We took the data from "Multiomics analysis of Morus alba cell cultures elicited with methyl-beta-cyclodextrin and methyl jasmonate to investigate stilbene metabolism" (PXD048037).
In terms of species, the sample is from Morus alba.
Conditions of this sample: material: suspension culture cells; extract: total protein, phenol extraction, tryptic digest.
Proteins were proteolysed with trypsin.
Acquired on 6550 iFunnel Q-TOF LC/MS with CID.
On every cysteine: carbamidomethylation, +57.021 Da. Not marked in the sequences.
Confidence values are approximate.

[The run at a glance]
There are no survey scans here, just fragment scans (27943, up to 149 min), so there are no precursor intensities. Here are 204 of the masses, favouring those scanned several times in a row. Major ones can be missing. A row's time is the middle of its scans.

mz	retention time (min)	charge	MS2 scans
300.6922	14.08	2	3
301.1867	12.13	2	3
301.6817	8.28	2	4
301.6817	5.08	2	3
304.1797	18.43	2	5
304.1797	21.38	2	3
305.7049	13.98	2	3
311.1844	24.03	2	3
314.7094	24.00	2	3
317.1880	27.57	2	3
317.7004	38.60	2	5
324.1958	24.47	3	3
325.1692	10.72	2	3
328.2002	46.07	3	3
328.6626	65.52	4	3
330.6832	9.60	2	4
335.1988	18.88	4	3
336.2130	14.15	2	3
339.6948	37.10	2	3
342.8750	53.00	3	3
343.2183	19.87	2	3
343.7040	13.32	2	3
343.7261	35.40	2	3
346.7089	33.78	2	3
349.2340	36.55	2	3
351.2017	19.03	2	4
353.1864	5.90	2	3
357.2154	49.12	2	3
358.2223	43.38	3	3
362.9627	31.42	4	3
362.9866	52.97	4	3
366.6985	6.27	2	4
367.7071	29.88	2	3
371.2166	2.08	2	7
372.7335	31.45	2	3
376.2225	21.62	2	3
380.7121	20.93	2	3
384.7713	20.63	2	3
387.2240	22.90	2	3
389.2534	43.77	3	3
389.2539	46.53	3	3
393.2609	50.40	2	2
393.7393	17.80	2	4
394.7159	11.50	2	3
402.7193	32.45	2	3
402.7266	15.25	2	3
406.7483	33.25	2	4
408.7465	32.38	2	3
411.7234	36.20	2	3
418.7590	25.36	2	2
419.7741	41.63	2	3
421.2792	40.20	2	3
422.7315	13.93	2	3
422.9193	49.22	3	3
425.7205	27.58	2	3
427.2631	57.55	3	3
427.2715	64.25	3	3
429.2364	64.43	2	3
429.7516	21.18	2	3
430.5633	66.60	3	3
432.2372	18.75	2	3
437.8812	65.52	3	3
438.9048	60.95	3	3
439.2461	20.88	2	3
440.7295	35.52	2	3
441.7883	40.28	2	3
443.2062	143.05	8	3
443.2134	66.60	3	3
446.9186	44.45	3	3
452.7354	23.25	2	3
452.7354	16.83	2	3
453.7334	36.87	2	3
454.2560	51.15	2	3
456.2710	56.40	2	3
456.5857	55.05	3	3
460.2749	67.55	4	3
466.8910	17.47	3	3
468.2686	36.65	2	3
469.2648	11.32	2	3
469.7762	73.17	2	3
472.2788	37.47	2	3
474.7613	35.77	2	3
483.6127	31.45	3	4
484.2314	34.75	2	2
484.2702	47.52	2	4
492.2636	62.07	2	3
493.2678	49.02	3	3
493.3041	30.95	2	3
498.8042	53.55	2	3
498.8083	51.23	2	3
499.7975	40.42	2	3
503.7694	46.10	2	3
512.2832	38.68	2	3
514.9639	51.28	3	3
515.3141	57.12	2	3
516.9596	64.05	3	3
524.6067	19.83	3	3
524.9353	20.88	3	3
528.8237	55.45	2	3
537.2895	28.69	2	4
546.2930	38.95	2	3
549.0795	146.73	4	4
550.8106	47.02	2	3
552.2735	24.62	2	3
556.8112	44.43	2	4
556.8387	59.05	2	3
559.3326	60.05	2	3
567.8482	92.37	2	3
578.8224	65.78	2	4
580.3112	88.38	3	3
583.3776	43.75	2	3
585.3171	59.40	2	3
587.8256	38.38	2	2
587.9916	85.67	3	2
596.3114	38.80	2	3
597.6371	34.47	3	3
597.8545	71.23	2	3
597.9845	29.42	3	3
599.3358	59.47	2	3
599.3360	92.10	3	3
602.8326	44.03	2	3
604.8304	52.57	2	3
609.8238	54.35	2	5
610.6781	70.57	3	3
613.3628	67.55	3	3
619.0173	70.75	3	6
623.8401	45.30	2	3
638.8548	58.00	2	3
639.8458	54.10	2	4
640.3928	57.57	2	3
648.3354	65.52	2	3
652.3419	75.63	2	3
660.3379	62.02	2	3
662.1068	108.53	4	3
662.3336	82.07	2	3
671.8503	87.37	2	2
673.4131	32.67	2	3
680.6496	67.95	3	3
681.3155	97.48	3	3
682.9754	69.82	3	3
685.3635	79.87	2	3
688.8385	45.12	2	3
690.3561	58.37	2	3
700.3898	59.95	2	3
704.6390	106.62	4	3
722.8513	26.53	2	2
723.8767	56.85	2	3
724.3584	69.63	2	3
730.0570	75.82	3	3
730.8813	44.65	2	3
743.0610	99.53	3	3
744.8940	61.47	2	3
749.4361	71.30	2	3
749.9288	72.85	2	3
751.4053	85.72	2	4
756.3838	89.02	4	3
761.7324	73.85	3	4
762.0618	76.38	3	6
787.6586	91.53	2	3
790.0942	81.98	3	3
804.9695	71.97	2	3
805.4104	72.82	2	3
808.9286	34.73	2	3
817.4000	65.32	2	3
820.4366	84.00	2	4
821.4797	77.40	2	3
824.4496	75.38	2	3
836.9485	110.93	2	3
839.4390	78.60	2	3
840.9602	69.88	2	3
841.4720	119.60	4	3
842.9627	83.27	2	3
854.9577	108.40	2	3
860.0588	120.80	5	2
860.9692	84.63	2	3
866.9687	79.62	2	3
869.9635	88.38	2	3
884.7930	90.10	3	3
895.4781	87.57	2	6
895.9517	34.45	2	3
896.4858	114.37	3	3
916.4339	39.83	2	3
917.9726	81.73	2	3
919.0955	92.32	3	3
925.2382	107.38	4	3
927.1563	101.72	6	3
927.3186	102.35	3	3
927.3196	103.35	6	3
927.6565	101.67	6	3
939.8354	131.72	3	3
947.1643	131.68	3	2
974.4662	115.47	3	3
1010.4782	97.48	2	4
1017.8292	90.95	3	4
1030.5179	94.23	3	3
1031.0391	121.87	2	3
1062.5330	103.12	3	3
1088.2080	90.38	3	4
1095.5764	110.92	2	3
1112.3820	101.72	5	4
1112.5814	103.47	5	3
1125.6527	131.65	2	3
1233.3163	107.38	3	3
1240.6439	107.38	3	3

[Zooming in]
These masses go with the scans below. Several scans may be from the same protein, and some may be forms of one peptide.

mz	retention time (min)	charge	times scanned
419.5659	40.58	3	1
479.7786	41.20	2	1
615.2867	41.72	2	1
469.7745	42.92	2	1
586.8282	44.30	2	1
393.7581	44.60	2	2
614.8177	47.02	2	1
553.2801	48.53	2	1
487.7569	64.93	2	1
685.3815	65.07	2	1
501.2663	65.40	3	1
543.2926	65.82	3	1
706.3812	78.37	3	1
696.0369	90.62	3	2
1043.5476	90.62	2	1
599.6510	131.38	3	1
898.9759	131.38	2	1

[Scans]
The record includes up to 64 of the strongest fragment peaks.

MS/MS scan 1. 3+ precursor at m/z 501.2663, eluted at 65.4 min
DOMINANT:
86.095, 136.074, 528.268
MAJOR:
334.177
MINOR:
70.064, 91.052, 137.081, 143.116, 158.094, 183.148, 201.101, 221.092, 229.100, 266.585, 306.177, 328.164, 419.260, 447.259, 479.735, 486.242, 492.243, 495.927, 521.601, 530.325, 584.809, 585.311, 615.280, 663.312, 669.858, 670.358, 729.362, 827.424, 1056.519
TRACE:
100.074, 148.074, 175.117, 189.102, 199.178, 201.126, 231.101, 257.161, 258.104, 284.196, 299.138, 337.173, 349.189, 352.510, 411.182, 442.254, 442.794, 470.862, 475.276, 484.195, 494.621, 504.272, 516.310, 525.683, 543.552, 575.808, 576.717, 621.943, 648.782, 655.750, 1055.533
Explained peaks: 175.117 is y1, 349.189 is y3, 486.242 is y4, 615.280 is y5, 827.424 is y7, 479.735 is y8^2, 1055.533 is y9, 528.268 is y9^2, 584.809 is y10^2, 669.858 is y12^2, 221.092 is b2, 334.177 is b3, 447.259 is b4, 158.094 is y1-NH3, 299.138 is y5-H2O^2, 575.808 is y10-H2O^2, 306.177 is a3, 229.100 is internal-PM, 284.196 is internal-GLI, 70.064 is P immonium, 86.095 is L/I immonium, 136.074 is Y immonium, 585.311 is y10^2 13C, 670.358 is y12^2 13C
Best match: YGLIPMVIEHSSR
Conf.: very high
Other possibilities: none
From: ATP-dependent Clp protease proteolytic subunit (L484_018097, W9QVJ2, Morus notabilis)

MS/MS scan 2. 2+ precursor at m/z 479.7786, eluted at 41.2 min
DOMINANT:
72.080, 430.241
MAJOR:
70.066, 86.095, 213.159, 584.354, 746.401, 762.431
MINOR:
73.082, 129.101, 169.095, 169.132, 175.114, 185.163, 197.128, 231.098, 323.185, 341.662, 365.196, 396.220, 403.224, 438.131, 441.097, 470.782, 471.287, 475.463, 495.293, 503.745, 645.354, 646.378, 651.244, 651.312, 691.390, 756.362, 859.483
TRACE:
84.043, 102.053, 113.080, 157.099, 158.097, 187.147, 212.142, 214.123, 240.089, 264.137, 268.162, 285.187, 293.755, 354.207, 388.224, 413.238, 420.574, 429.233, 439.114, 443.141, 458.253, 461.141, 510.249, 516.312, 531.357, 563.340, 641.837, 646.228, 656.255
Explained peaks: 403.224 is y3, 516.312 is y4, 645.354 is y5, 746.401 is y6, 859.483 is y7, 430.241 is y7^2, 213.159 is b2, 185.163 is a2, 231.098 is internal-TE, 72.080 is V immonium, 84.043 is E-H2O immonium, 86.095 is L/I immonium, 73.082 is V immonium 13C
Best match: VLTELVER
Conf.: high
Other possibilities: none
From: Tryptophan--tRNA ligase, cytoplasmic (L484_006457, W9S271, Morus notabilis)

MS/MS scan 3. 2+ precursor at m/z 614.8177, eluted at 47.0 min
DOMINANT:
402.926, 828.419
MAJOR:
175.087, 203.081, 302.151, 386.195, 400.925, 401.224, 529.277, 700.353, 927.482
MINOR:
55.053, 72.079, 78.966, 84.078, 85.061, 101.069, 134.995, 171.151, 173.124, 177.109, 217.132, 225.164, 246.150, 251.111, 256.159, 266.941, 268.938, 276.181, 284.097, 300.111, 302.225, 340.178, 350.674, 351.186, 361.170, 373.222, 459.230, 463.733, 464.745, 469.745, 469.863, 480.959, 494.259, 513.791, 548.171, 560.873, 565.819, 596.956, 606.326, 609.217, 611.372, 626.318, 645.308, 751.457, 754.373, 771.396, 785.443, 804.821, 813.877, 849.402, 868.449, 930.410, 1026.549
Explained peaks: 246.150 is y2, 700.353 is y6, 771.396 is y7, 386.195 is y7^2, 828.419 is y8, 927.482 is y9, 1026.549 is y10, 513.791 is y10^2, 203.081 is b2, 302.151 is b3, 401.224 is b4, 529.277 is b6, 626.318 is b7, 868.449 is b9, 754.373 is y7-NH3, 175.087 is a2, 373.222 is a4, 72.079 is V immonium
Best match: AMVVGAPLEDAR
Conf.: high
Other possibilities: none
From: SH3 domain-containing protein (L484_019422, W9SFI3, Morus notabilis)

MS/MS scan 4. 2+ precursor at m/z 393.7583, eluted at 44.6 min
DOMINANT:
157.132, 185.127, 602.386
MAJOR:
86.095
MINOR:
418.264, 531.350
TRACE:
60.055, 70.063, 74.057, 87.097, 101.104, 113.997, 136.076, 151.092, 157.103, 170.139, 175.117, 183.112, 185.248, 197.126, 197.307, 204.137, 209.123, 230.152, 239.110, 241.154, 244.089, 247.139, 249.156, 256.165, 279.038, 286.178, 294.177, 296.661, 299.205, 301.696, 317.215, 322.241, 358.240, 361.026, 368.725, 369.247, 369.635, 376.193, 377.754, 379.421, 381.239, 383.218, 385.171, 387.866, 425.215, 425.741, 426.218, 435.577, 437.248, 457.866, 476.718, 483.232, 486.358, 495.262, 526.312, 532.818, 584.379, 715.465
Explained peaks: 204.137 is y2, 317.215 is y3, 418.264 is y4, 531.350 is y5, 602.386 is y6, 301.696 is y6^2, 715.465 is y7, 358.240 is y7^2, 185.127 is b2, 256.165 is b3, 369.247 is b4, 299.205 is y3-H2O, 584.379 is y6-H2O, 157.132 is a2, 86.095 is L/I immonium, 87.097 is L/I immonium 13C
Best match: AIALTLGK
Conf.: very high
Other possibilities: none
From: 3-oxoacyl-[acyl-carrier-protein] reductase (L484_006908, W9RYU2, Morus notabilis)

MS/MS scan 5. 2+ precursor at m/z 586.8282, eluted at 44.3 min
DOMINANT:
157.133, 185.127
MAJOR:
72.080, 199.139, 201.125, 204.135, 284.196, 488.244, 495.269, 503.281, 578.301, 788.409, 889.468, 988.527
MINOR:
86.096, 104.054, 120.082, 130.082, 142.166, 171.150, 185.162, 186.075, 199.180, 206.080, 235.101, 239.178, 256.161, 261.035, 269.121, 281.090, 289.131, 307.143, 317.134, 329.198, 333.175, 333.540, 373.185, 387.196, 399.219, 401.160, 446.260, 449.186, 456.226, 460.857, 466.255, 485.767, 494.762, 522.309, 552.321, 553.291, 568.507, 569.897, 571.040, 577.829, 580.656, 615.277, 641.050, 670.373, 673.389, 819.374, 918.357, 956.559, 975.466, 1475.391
Explained peaks: 204.135 is y2, 333.175 is y3, 446.260 is y4, 503.281 is y5, 673.389 is y7, 788.409 is y8, 889.468 is y9, 988.527 is y10, 494.762 is y10^2, 185.127 is b2, 284.196 is b3, 670.373 is b7, 485.767 is y10-H2O^2, 553.291 is b6-H2O, 157.133 is a2, 577.829 is precursor-H2O^2, 399.219 is internal-VGIE, 72.080 is V immonium, 86.096 is L/I immonium
Best match: ALVTDAVGIEGK
Conf.: very high
Other possibilities: none
From: ATP-dependent Clp protease proteolytic subunit (L484_018097, W9QVJ2, Morus notabilis)

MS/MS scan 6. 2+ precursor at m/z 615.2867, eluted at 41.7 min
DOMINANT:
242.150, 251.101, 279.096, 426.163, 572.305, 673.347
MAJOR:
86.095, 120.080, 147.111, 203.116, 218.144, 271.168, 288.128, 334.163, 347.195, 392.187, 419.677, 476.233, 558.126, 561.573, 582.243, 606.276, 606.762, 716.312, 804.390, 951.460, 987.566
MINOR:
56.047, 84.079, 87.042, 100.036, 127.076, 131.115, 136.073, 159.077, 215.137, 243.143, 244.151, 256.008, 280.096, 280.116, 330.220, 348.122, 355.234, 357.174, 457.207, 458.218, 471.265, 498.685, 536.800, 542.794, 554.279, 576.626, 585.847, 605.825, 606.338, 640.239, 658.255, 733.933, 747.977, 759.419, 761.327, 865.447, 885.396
Explained peaks: 147.111 is y1, 347.195 is y3, 572.305 is y5, 673.347 is y6, 804.390 is y7, 951.460 is y8, 476.233 is y8^2, 279.096 is b2, 426.163 is b3, 658.255 is b5, 458.218 is y4-NH3, 640.239 is b5-H2O, 251.101 is a2, 606.276 is precursor-H2O^2, 606.762 is precursor-NH3^2, 120.080 is F immonium, 136.073 is Y immonium
Best match: DYFMTPQEAK
Conf.: high
Other possibilities: none
From: ATP-dependent Clp protease proteolytic subunit (L484_018097, W9QVJ2, Morus notabilis)

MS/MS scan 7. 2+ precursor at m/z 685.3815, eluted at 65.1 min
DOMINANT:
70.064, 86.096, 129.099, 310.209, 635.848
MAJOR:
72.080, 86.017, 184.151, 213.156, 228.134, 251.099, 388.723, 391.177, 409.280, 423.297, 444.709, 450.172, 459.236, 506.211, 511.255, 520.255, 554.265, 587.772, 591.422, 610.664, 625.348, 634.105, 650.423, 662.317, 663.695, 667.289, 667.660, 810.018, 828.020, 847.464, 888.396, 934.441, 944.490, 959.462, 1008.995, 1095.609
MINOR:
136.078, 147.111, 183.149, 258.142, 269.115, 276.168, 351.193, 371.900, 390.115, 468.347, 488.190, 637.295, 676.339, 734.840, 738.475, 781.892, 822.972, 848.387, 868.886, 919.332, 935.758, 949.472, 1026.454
Explained peaks: 147.111 is y1, 391.177 is y3, 506.211 is y4, 848.387 is y7, 635.848 is y11^2, 310.209 is b3, 409.280 is b4, 650.423 is b6, 258.142 is y2-H2O, 488.190 is y4-H2O, 423.297 is internal-PLVI, 70.064 is P immonium, 72.080 is V immonium, 86.096 is L/I immonium
Best match: VPLVIQLTDDEK
Conf.: very high
Other possibilities: none
From: Tryptophan--tRNA ligase, cytoplasmic (L484_006457, W9S271, Morus notabilis)

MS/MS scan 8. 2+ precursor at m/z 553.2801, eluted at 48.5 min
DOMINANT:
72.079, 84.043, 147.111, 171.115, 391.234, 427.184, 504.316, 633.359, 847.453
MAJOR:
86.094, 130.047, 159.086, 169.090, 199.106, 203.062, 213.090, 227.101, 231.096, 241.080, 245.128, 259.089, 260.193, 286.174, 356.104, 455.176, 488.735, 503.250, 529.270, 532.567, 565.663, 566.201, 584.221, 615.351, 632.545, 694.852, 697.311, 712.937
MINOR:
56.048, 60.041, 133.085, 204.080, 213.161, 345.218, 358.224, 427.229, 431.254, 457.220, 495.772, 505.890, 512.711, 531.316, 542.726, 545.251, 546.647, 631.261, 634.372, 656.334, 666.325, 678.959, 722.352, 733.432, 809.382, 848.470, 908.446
Explained peaks: 147.111 is y1, 260.193 is y2, 391.234 is y3, 504.316 is y4, 633.359 is y5, 847.453 is y7, 259.089 is b2, 615.351 is y5-H2O, 241.080 is b2-H2O, 356.104 is b3-H2O, 455.176 is b4-H2O, 584.221 is b5-H2O, 231.096 is a2, 245.128 is internal-LM, 72.079 is V immonium, 84.043 is E-H2O immonium, 86.094 is L/I immonium
Best match: EEDVELMIK
Conf.: high
Other possibilities: none
From: 3-oxoacyl-[acyl-carrier-protein] reductase (L484_006908, W9RYU2, Morus notabilis)

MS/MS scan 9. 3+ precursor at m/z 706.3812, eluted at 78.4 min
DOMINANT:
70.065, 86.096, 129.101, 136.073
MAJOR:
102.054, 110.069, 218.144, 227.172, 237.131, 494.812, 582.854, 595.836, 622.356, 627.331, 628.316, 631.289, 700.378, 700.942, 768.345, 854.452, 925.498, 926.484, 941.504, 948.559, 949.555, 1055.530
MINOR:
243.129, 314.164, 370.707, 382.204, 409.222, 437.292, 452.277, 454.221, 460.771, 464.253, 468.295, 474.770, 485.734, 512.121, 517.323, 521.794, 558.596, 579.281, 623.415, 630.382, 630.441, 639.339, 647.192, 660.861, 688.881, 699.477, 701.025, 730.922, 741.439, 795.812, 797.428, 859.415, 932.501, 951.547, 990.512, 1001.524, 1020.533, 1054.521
Explained peaks: 630.382 is y5, 1020.533 is y8, 688.881 is y11^2, 990.512 is y16^2, 237.131 is b2, 86.096 is L/I immonium, 102.054 is E immonium, 110.069 is H immonium
Best match: HVELFDLDKNEFIQLTR
Conf.: high
Other possibilities: none
From: Protein TolB (L484_013388, W9R9L9, Morus notabilis)

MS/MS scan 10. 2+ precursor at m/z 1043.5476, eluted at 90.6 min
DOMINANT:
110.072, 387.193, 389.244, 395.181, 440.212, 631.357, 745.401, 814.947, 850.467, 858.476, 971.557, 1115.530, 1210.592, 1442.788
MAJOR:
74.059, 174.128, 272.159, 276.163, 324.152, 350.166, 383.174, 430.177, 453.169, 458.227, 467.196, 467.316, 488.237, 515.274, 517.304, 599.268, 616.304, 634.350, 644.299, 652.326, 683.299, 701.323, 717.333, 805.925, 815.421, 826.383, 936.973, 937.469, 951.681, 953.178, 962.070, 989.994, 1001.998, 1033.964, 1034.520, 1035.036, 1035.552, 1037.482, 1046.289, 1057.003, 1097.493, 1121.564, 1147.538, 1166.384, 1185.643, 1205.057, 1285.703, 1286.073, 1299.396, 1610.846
Explained peaks: 276.163 is y2, 389.244 is y3, 517.304 is y5, 631.357 is y6, 745.401 is y7, 858.476 is y8, 971.557 is y9, 1185.643 is y11, 1442.788 is y14, 814.947 is y15^2, 850.467 is y16^2, 272.159 is b3, 387.193 is b4, 458.227 is b5, 644.299 is b6, 701.323 is b7, 1115.530 is b11, 634.350 is y12-NH3^2, 1610.846 is y15-H2O, 805.925 is y15-H2O^2, 440.212 is b5-H2O, 1210.592 is b12-H2O, 74.059 is a1, 616.304 is a6, 1035.036 is precursor-NH3^2
Best match: TAVDAWGTVDVLINNAGITR
Conf.: very high
Other possibilities: none
From: 3-oxoacyl-[acyl-carrier-protein] reductase (L484_006908, W9RYU2, Morus notabilis)

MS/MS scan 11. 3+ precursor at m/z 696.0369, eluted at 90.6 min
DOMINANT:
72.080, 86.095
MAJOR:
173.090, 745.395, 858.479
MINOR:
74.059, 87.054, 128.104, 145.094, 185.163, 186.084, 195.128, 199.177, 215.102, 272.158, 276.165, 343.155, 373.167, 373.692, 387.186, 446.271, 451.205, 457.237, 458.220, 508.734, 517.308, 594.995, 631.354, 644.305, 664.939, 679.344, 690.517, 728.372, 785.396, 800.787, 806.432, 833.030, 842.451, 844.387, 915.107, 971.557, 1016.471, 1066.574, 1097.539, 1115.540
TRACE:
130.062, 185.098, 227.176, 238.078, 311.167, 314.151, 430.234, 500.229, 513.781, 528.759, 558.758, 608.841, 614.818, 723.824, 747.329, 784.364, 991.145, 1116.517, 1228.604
Same neutral mass as scan 10, at another charge and at about the same time. Recurring here: that scan's b6, b11, y2, y5, y6, y7, y8 and y9.
Explained peaks: 276.165 is y2, 195.128 is y3^2, 446.271 is y4, 517.308 is y5, 631.354 is y6, 745.395 is y7, 858.479 is y8, 971.557 is y9, 173.090 is b2, 272.158 is b3, 387.186 is b4, 458.220 is b5, 644.305 is b6, 1016.471 is b10, 1115.540 is b11, 1228.604 is b12, 728.372 is y7-NH3, 806.432 is y15-NH3^2, 784.364 is b8-H2O, 1097.539 is b11-H2O, 74.059 is a1, 215.102 is internal-VD, 227.176 is internal-LI, 72.080 is V immonium, 86.095 is L/I immonium, 87.054 is N immonium
Best match: TAVDAWGTVDVLINNAGITR
Conf.: very high
Other possibilities: none
From: 3-oxoacyl-[acyl-carrier-protein] reductase (L484_006908, W9RYU2, Morus notabilis)

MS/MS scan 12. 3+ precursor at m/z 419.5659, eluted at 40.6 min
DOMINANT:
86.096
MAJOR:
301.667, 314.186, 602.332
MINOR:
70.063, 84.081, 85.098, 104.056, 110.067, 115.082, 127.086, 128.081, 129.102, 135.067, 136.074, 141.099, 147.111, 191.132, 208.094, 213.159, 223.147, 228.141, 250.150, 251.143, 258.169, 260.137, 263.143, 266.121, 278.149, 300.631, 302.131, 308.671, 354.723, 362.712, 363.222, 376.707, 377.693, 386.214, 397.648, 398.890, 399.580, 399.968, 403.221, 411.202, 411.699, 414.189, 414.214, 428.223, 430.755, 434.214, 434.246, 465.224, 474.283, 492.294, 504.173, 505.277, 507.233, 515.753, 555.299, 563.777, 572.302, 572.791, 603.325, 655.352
Explained peaks: 147.111 is y1, 278.149 is y2, 505.277 is y4, 602.332 is y5, 301.667 is y5^2, 515.753 is y8^2, 572.302 is y9^2, 492.294 is b4, 655.352 is b5, 376.707 is b6^2, 129.102 is y1-H2O, 563.777 is y9-NH3^2, 474.283 is b4-H2O, 266.121 is internal-HQ, 70.063 is P immonium, 84.081 is K-NH3 immonium, 86.096 is L/I immonium, 136.074 is Y immonium
Best match: LLHQYPNIMK
Conf.: very high
Other possibilities: none
From: Malignant T-cell-amplified sequence 1 (L484_003051, W9RLW3, Morus notabilis)

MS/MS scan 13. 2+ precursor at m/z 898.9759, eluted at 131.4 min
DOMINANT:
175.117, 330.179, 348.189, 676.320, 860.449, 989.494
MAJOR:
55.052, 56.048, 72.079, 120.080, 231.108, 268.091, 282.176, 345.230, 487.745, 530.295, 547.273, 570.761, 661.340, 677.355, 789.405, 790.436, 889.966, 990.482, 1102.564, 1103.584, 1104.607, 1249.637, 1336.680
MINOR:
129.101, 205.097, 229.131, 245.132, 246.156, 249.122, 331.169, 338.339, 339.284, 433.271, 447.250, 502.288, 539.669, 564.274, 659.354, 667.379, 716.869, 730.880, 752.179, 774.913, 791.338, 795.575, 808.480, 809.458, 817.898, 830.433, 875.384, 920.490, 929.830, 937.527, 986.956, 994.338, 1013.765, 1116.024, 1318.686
Explained peaks: 175.117 is y1, 246.156 is y2, 345.230 is y3, 547.273 is y5, 676.320 is y6, 789.405 is y7, 860.449 is y8, 989.494 is y9, 1102.564 is y10, 1249.637 is y11, 1336.680 is y12, 774.913 is y14^2, 249.122 is b2, 348.189 is b3, 229.131 is y2-NH3, 1318.686 is y12-H2O, 716.869 is y13-NH3^2, 330.179 is b3-H2O, 530.295 is b5-H2O, 677.355 is b6-H2O, 790.436 is b7-H2O, 889.966 is precursor-H2O^2, 72.079 is V immonium, 120.080 is F immonium
Best match: FTVLSFLEALEDSVAR
Conf.: very high
Other possibilities: none
From: Proteasomal ubiquitin receptor ADRM1 (L484_008205, W9RVF6, Morus notabilis)

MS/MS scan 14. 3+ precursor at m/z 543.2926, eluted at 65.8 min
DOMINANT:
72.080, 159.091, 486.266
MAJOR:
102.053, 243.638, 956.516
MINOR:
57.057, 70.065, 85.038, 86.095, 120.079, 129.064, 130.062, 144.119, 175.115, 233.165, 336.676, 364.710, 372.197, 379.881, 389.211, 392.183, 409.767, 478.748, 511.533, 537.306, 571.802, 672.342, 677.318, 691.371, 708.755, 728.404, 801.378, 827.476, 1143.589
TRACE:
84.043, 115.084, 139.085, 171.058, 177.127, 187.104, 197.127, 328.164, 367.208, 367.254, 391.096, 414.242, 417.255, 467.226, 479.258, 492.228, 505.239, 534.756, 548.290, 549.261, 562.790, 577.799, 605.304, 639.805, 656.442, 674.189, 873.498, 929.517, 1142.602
Explained peaks: 389.211 is y3, 486.266 is y4, 243.638 is y4^2, 672.342 is y5, 336.676 is y5^2, 801.378 is y6, 417.255 is b3, 728.404 is b6, 364.710 is b6^2, 827.476 is b7, 414.242 is b7^2, 956.516 is b8, 1142.602 is b9, 571.802 is b9^2, 328.164 is y5-NH3^2, 549.261 is y9-NH3^2, 562.790 is b9-H2O^2, 233.165 is a2, 197.127 is internal-PV, 70.065 is P immonium, 72.080 is V immonium, 84.043 is E-H2O immonium, 86.095 is L/I immonium, 102.053 is E immonium, 120.079 is F immonium, 159.091 is W immonium
Best match: FIRPVDVEWPVDR
Conf.: very high
Other possibilities: none
From: Protein TolB (L484_013388, W9R9L9, Morus notabilis)

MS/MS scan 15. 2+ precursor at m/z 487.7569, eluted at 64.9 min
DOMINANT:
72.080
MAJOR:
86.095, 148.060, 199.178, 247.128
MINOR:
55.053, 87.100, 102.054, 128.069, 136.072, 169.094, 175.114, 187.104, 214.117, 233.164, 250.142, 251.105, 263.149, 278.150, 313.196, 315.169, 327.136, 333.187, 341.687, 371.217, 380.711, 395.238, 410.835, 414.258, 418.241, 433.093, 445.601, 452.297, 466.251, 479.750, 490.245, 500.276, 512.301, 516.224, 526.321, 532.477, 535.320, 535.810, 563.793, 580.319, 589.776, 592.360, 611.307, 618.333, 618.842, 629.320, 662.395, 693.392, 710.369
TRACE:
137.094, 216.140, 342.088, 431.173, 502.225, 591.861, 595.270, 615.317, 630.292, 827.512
Explained peaks: 148.060 is y1, 247.128 is y2, 629.320 is b6, 512.301 is y5-H2O, 611.307 is b6-H2O, 710.369 is b7-H2O, 102.054 is a1, 72.080 is V immonium, 86.095 is L/I immonium, 87.100 is L/I immonium 13C
Best match: ESDLLAVVE
Conf.: high
Other possibilities: none
From: 10 kDa chaperonin (L484_008030, W9QU16, Morus notabilis)

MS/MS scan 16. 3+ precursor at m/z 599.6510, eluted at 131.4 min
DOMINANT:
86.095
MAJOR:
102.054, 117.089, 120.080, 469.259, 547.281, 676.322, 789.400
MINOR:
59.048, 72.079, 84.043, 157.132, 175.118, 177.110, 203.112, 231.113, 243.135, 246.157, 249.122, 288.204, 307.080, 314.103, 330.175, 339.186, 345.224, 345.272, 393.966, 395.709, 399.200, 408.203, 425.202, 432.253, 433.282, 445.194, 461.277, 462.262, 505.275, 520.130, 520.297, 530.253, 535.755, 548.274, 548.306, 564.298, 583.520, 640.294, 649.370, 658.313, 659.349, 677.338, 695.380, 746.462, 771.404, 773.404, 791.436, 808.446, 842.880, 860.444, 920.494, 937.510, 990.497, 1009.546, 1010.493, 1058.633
Same neutral mass as scan 13, at another charge and at about the same time. Recurring here: that scan's b2, y1, y2, y3, y5, y6, y7 and y8.
Explained peaks: 175.118 is y1, 246.157 is y2, 345.224 is y3, 432.253 is y4, 547.281 is y5, 676.322 is y6, 789.400 is y7, 860.444 is y8, 249.122 is b2, 461.277 is b4, 548.306 is b5, 695.380 is b6, 808.446 is b7, 937.510 is b8, 530.253 is y5-NH3, 658.313 is y6-H2O, 771.404 is y7-H2O, 231.113 is b2-H2O, 330.175 is b3-H2O, 433.282 is a4, 243.135 is internal-LE, 445.194 is internal-LEDS, 72.079 is V immonium, 84.043 is E-H2O immonium, 86.095 is L/I immonium, 102.054 is E immonium, 120.080 is F immonium
Best match: FTVLSFLEALEDSVAR
Conf.: very high
Other possibilities: none
From: Proteasomal ubiquitin receptor ADRM1 (L484_008205, W9RVF6, Morus notabilis)

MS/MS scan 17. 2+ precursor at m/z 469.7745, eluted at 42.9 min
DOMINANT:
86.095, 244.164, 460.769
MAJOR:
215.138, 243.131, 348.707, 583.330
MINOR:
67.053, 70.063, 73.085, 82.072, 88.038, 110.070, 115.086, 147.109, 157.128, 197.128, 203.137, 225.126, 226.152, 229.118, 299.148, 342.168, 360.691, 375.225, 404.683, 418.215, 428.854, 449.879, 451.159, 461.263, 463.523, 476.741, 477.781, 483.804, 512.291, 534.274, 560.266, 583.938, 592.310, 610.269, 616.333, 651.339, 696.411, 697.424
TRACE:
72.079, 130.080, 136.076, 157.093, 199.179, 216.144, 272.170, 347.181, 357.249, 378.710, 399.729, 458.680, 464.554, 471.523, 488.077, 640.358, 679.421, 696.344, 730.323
Explained peaks: 512.291 is y4, 583.330 is y5, 696.411 is y6, 348.707 is y6^2, 243.131 is b2, 225.126 is b2-H2O, 215.138 is a2, 460.769 is precursor-H2O^2, 461.263 is precursor-NH3^2, 86.095 is L/I immonium, 110.070 is H immonium
Best match: IEIASIHR
Conf.: high
Other possibilities: none
From: Agmatine coumaroyltransferase (L484_021034, W9QIF5, Morus notabilis)

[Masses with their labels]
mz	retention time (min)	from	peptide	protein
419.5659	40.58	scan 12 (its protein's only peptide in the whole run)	LLHQYPNIMK	Malignant T-cell-amplified sequence 1 (W9RLW3) (rests on one peptide)
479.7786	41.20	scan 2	VLTELVER	Tryptophan--tRNA ligase, cytoplasmic (W9S271)
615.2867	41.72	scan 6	DYFMTPQEAK	ATP-dependent Clp protease proteolytic subunit (W9QVJ2)
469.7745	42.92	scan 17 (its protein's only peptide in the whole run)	IEIASIHR	Agmatine coumaroyltransferase (W9QIF5) (rests on one peptide)
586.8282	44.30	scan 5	ALVTDAVGIEGK	ATP-dependent Clp protease proteolytic subunit (W9QVJ2)
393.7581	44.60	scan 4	AIALTLGK	3-oxoacyl-[acyl-carrier-protein] reductase (W9RYU2)
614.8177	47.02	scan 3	AMVVGAPLEDAR	SH3 domain-containing protein (W9SFI3)
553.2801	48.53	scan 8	EEDVELMIK	3-oxoacyl-[acyl-carrier-protein] reductase (W9RYU2)
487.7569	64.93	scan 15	ESDLLAVVE	10 kDa chaperonin (W9QU16)
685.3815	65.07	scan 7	VPLVIQLTDDEK	Tryptophan--tRNA ligase, cytoplasmic (W9S271)
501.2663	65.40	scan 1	YGLIPMVIEHSSR	ATP-dependent Clp protease proteolytic subunit (W9QVJ2)
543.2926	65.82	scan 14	FIRPVDVEWPVDR	Protein TolB (W9R9L9)
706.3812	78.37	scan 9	HVELFDLDKNEFIQLTR	Protein TolB (W9R9L9)
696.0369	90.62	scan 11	TAVDAWGTVDVLINNAGITR	3-oxoacyl-[acyl-carrier-protein] reductase (W9RYU2)
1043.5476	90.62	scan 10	TAVDAWGTVDVLINNAGITR	3-oxoacyl-[acyl-carrier-protein] reductase (W9RYU2)
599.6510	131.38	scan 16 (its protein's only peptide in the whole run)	FTVLSFLEALEDSVAR	Proteasomal ubiquitin receptor ADRM1 (W9RVF6) (rests on one peptide)
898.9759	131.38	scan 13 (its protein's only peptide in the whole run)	FTVLSFLEALEDSVAR	Proteasomal ubiquitin receptor ADRM1 (W9RVF6) (rests on one peptide)

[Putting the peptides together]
- Scans 1, 5 and 6: 3 peptides of ATP-dependent Clp protease proteolytic subunit (L484_018097, W9QVJ2, Morus notabilis). These scans cover residues 30-42, 201-210 and 225-236 of its 247 residues.
- Scans 2 and 7: 2 peptides of Tryptophan--tRNA ligase, cytoplasmic (L484_006457, W9S271, Morus notabilis). These scans cover residues 121-132 and 367-374 of its 401 residues.
- Scans 4, 8, 10 and 11: 3 peptides of 3-oxoacyl-[acyl-carrier-protein] reductase (L484_006908, W9RYU2, Morus notabilis). These scans cover residues 92-99 and 139-167 of its 320 residues.
- Scans 9 and 14: 2 peptides of Protein TolB (L484_013388, W9R9L9, Morus notabilis). These scans cover residues 342-358 and 683-695 of its 732 residues.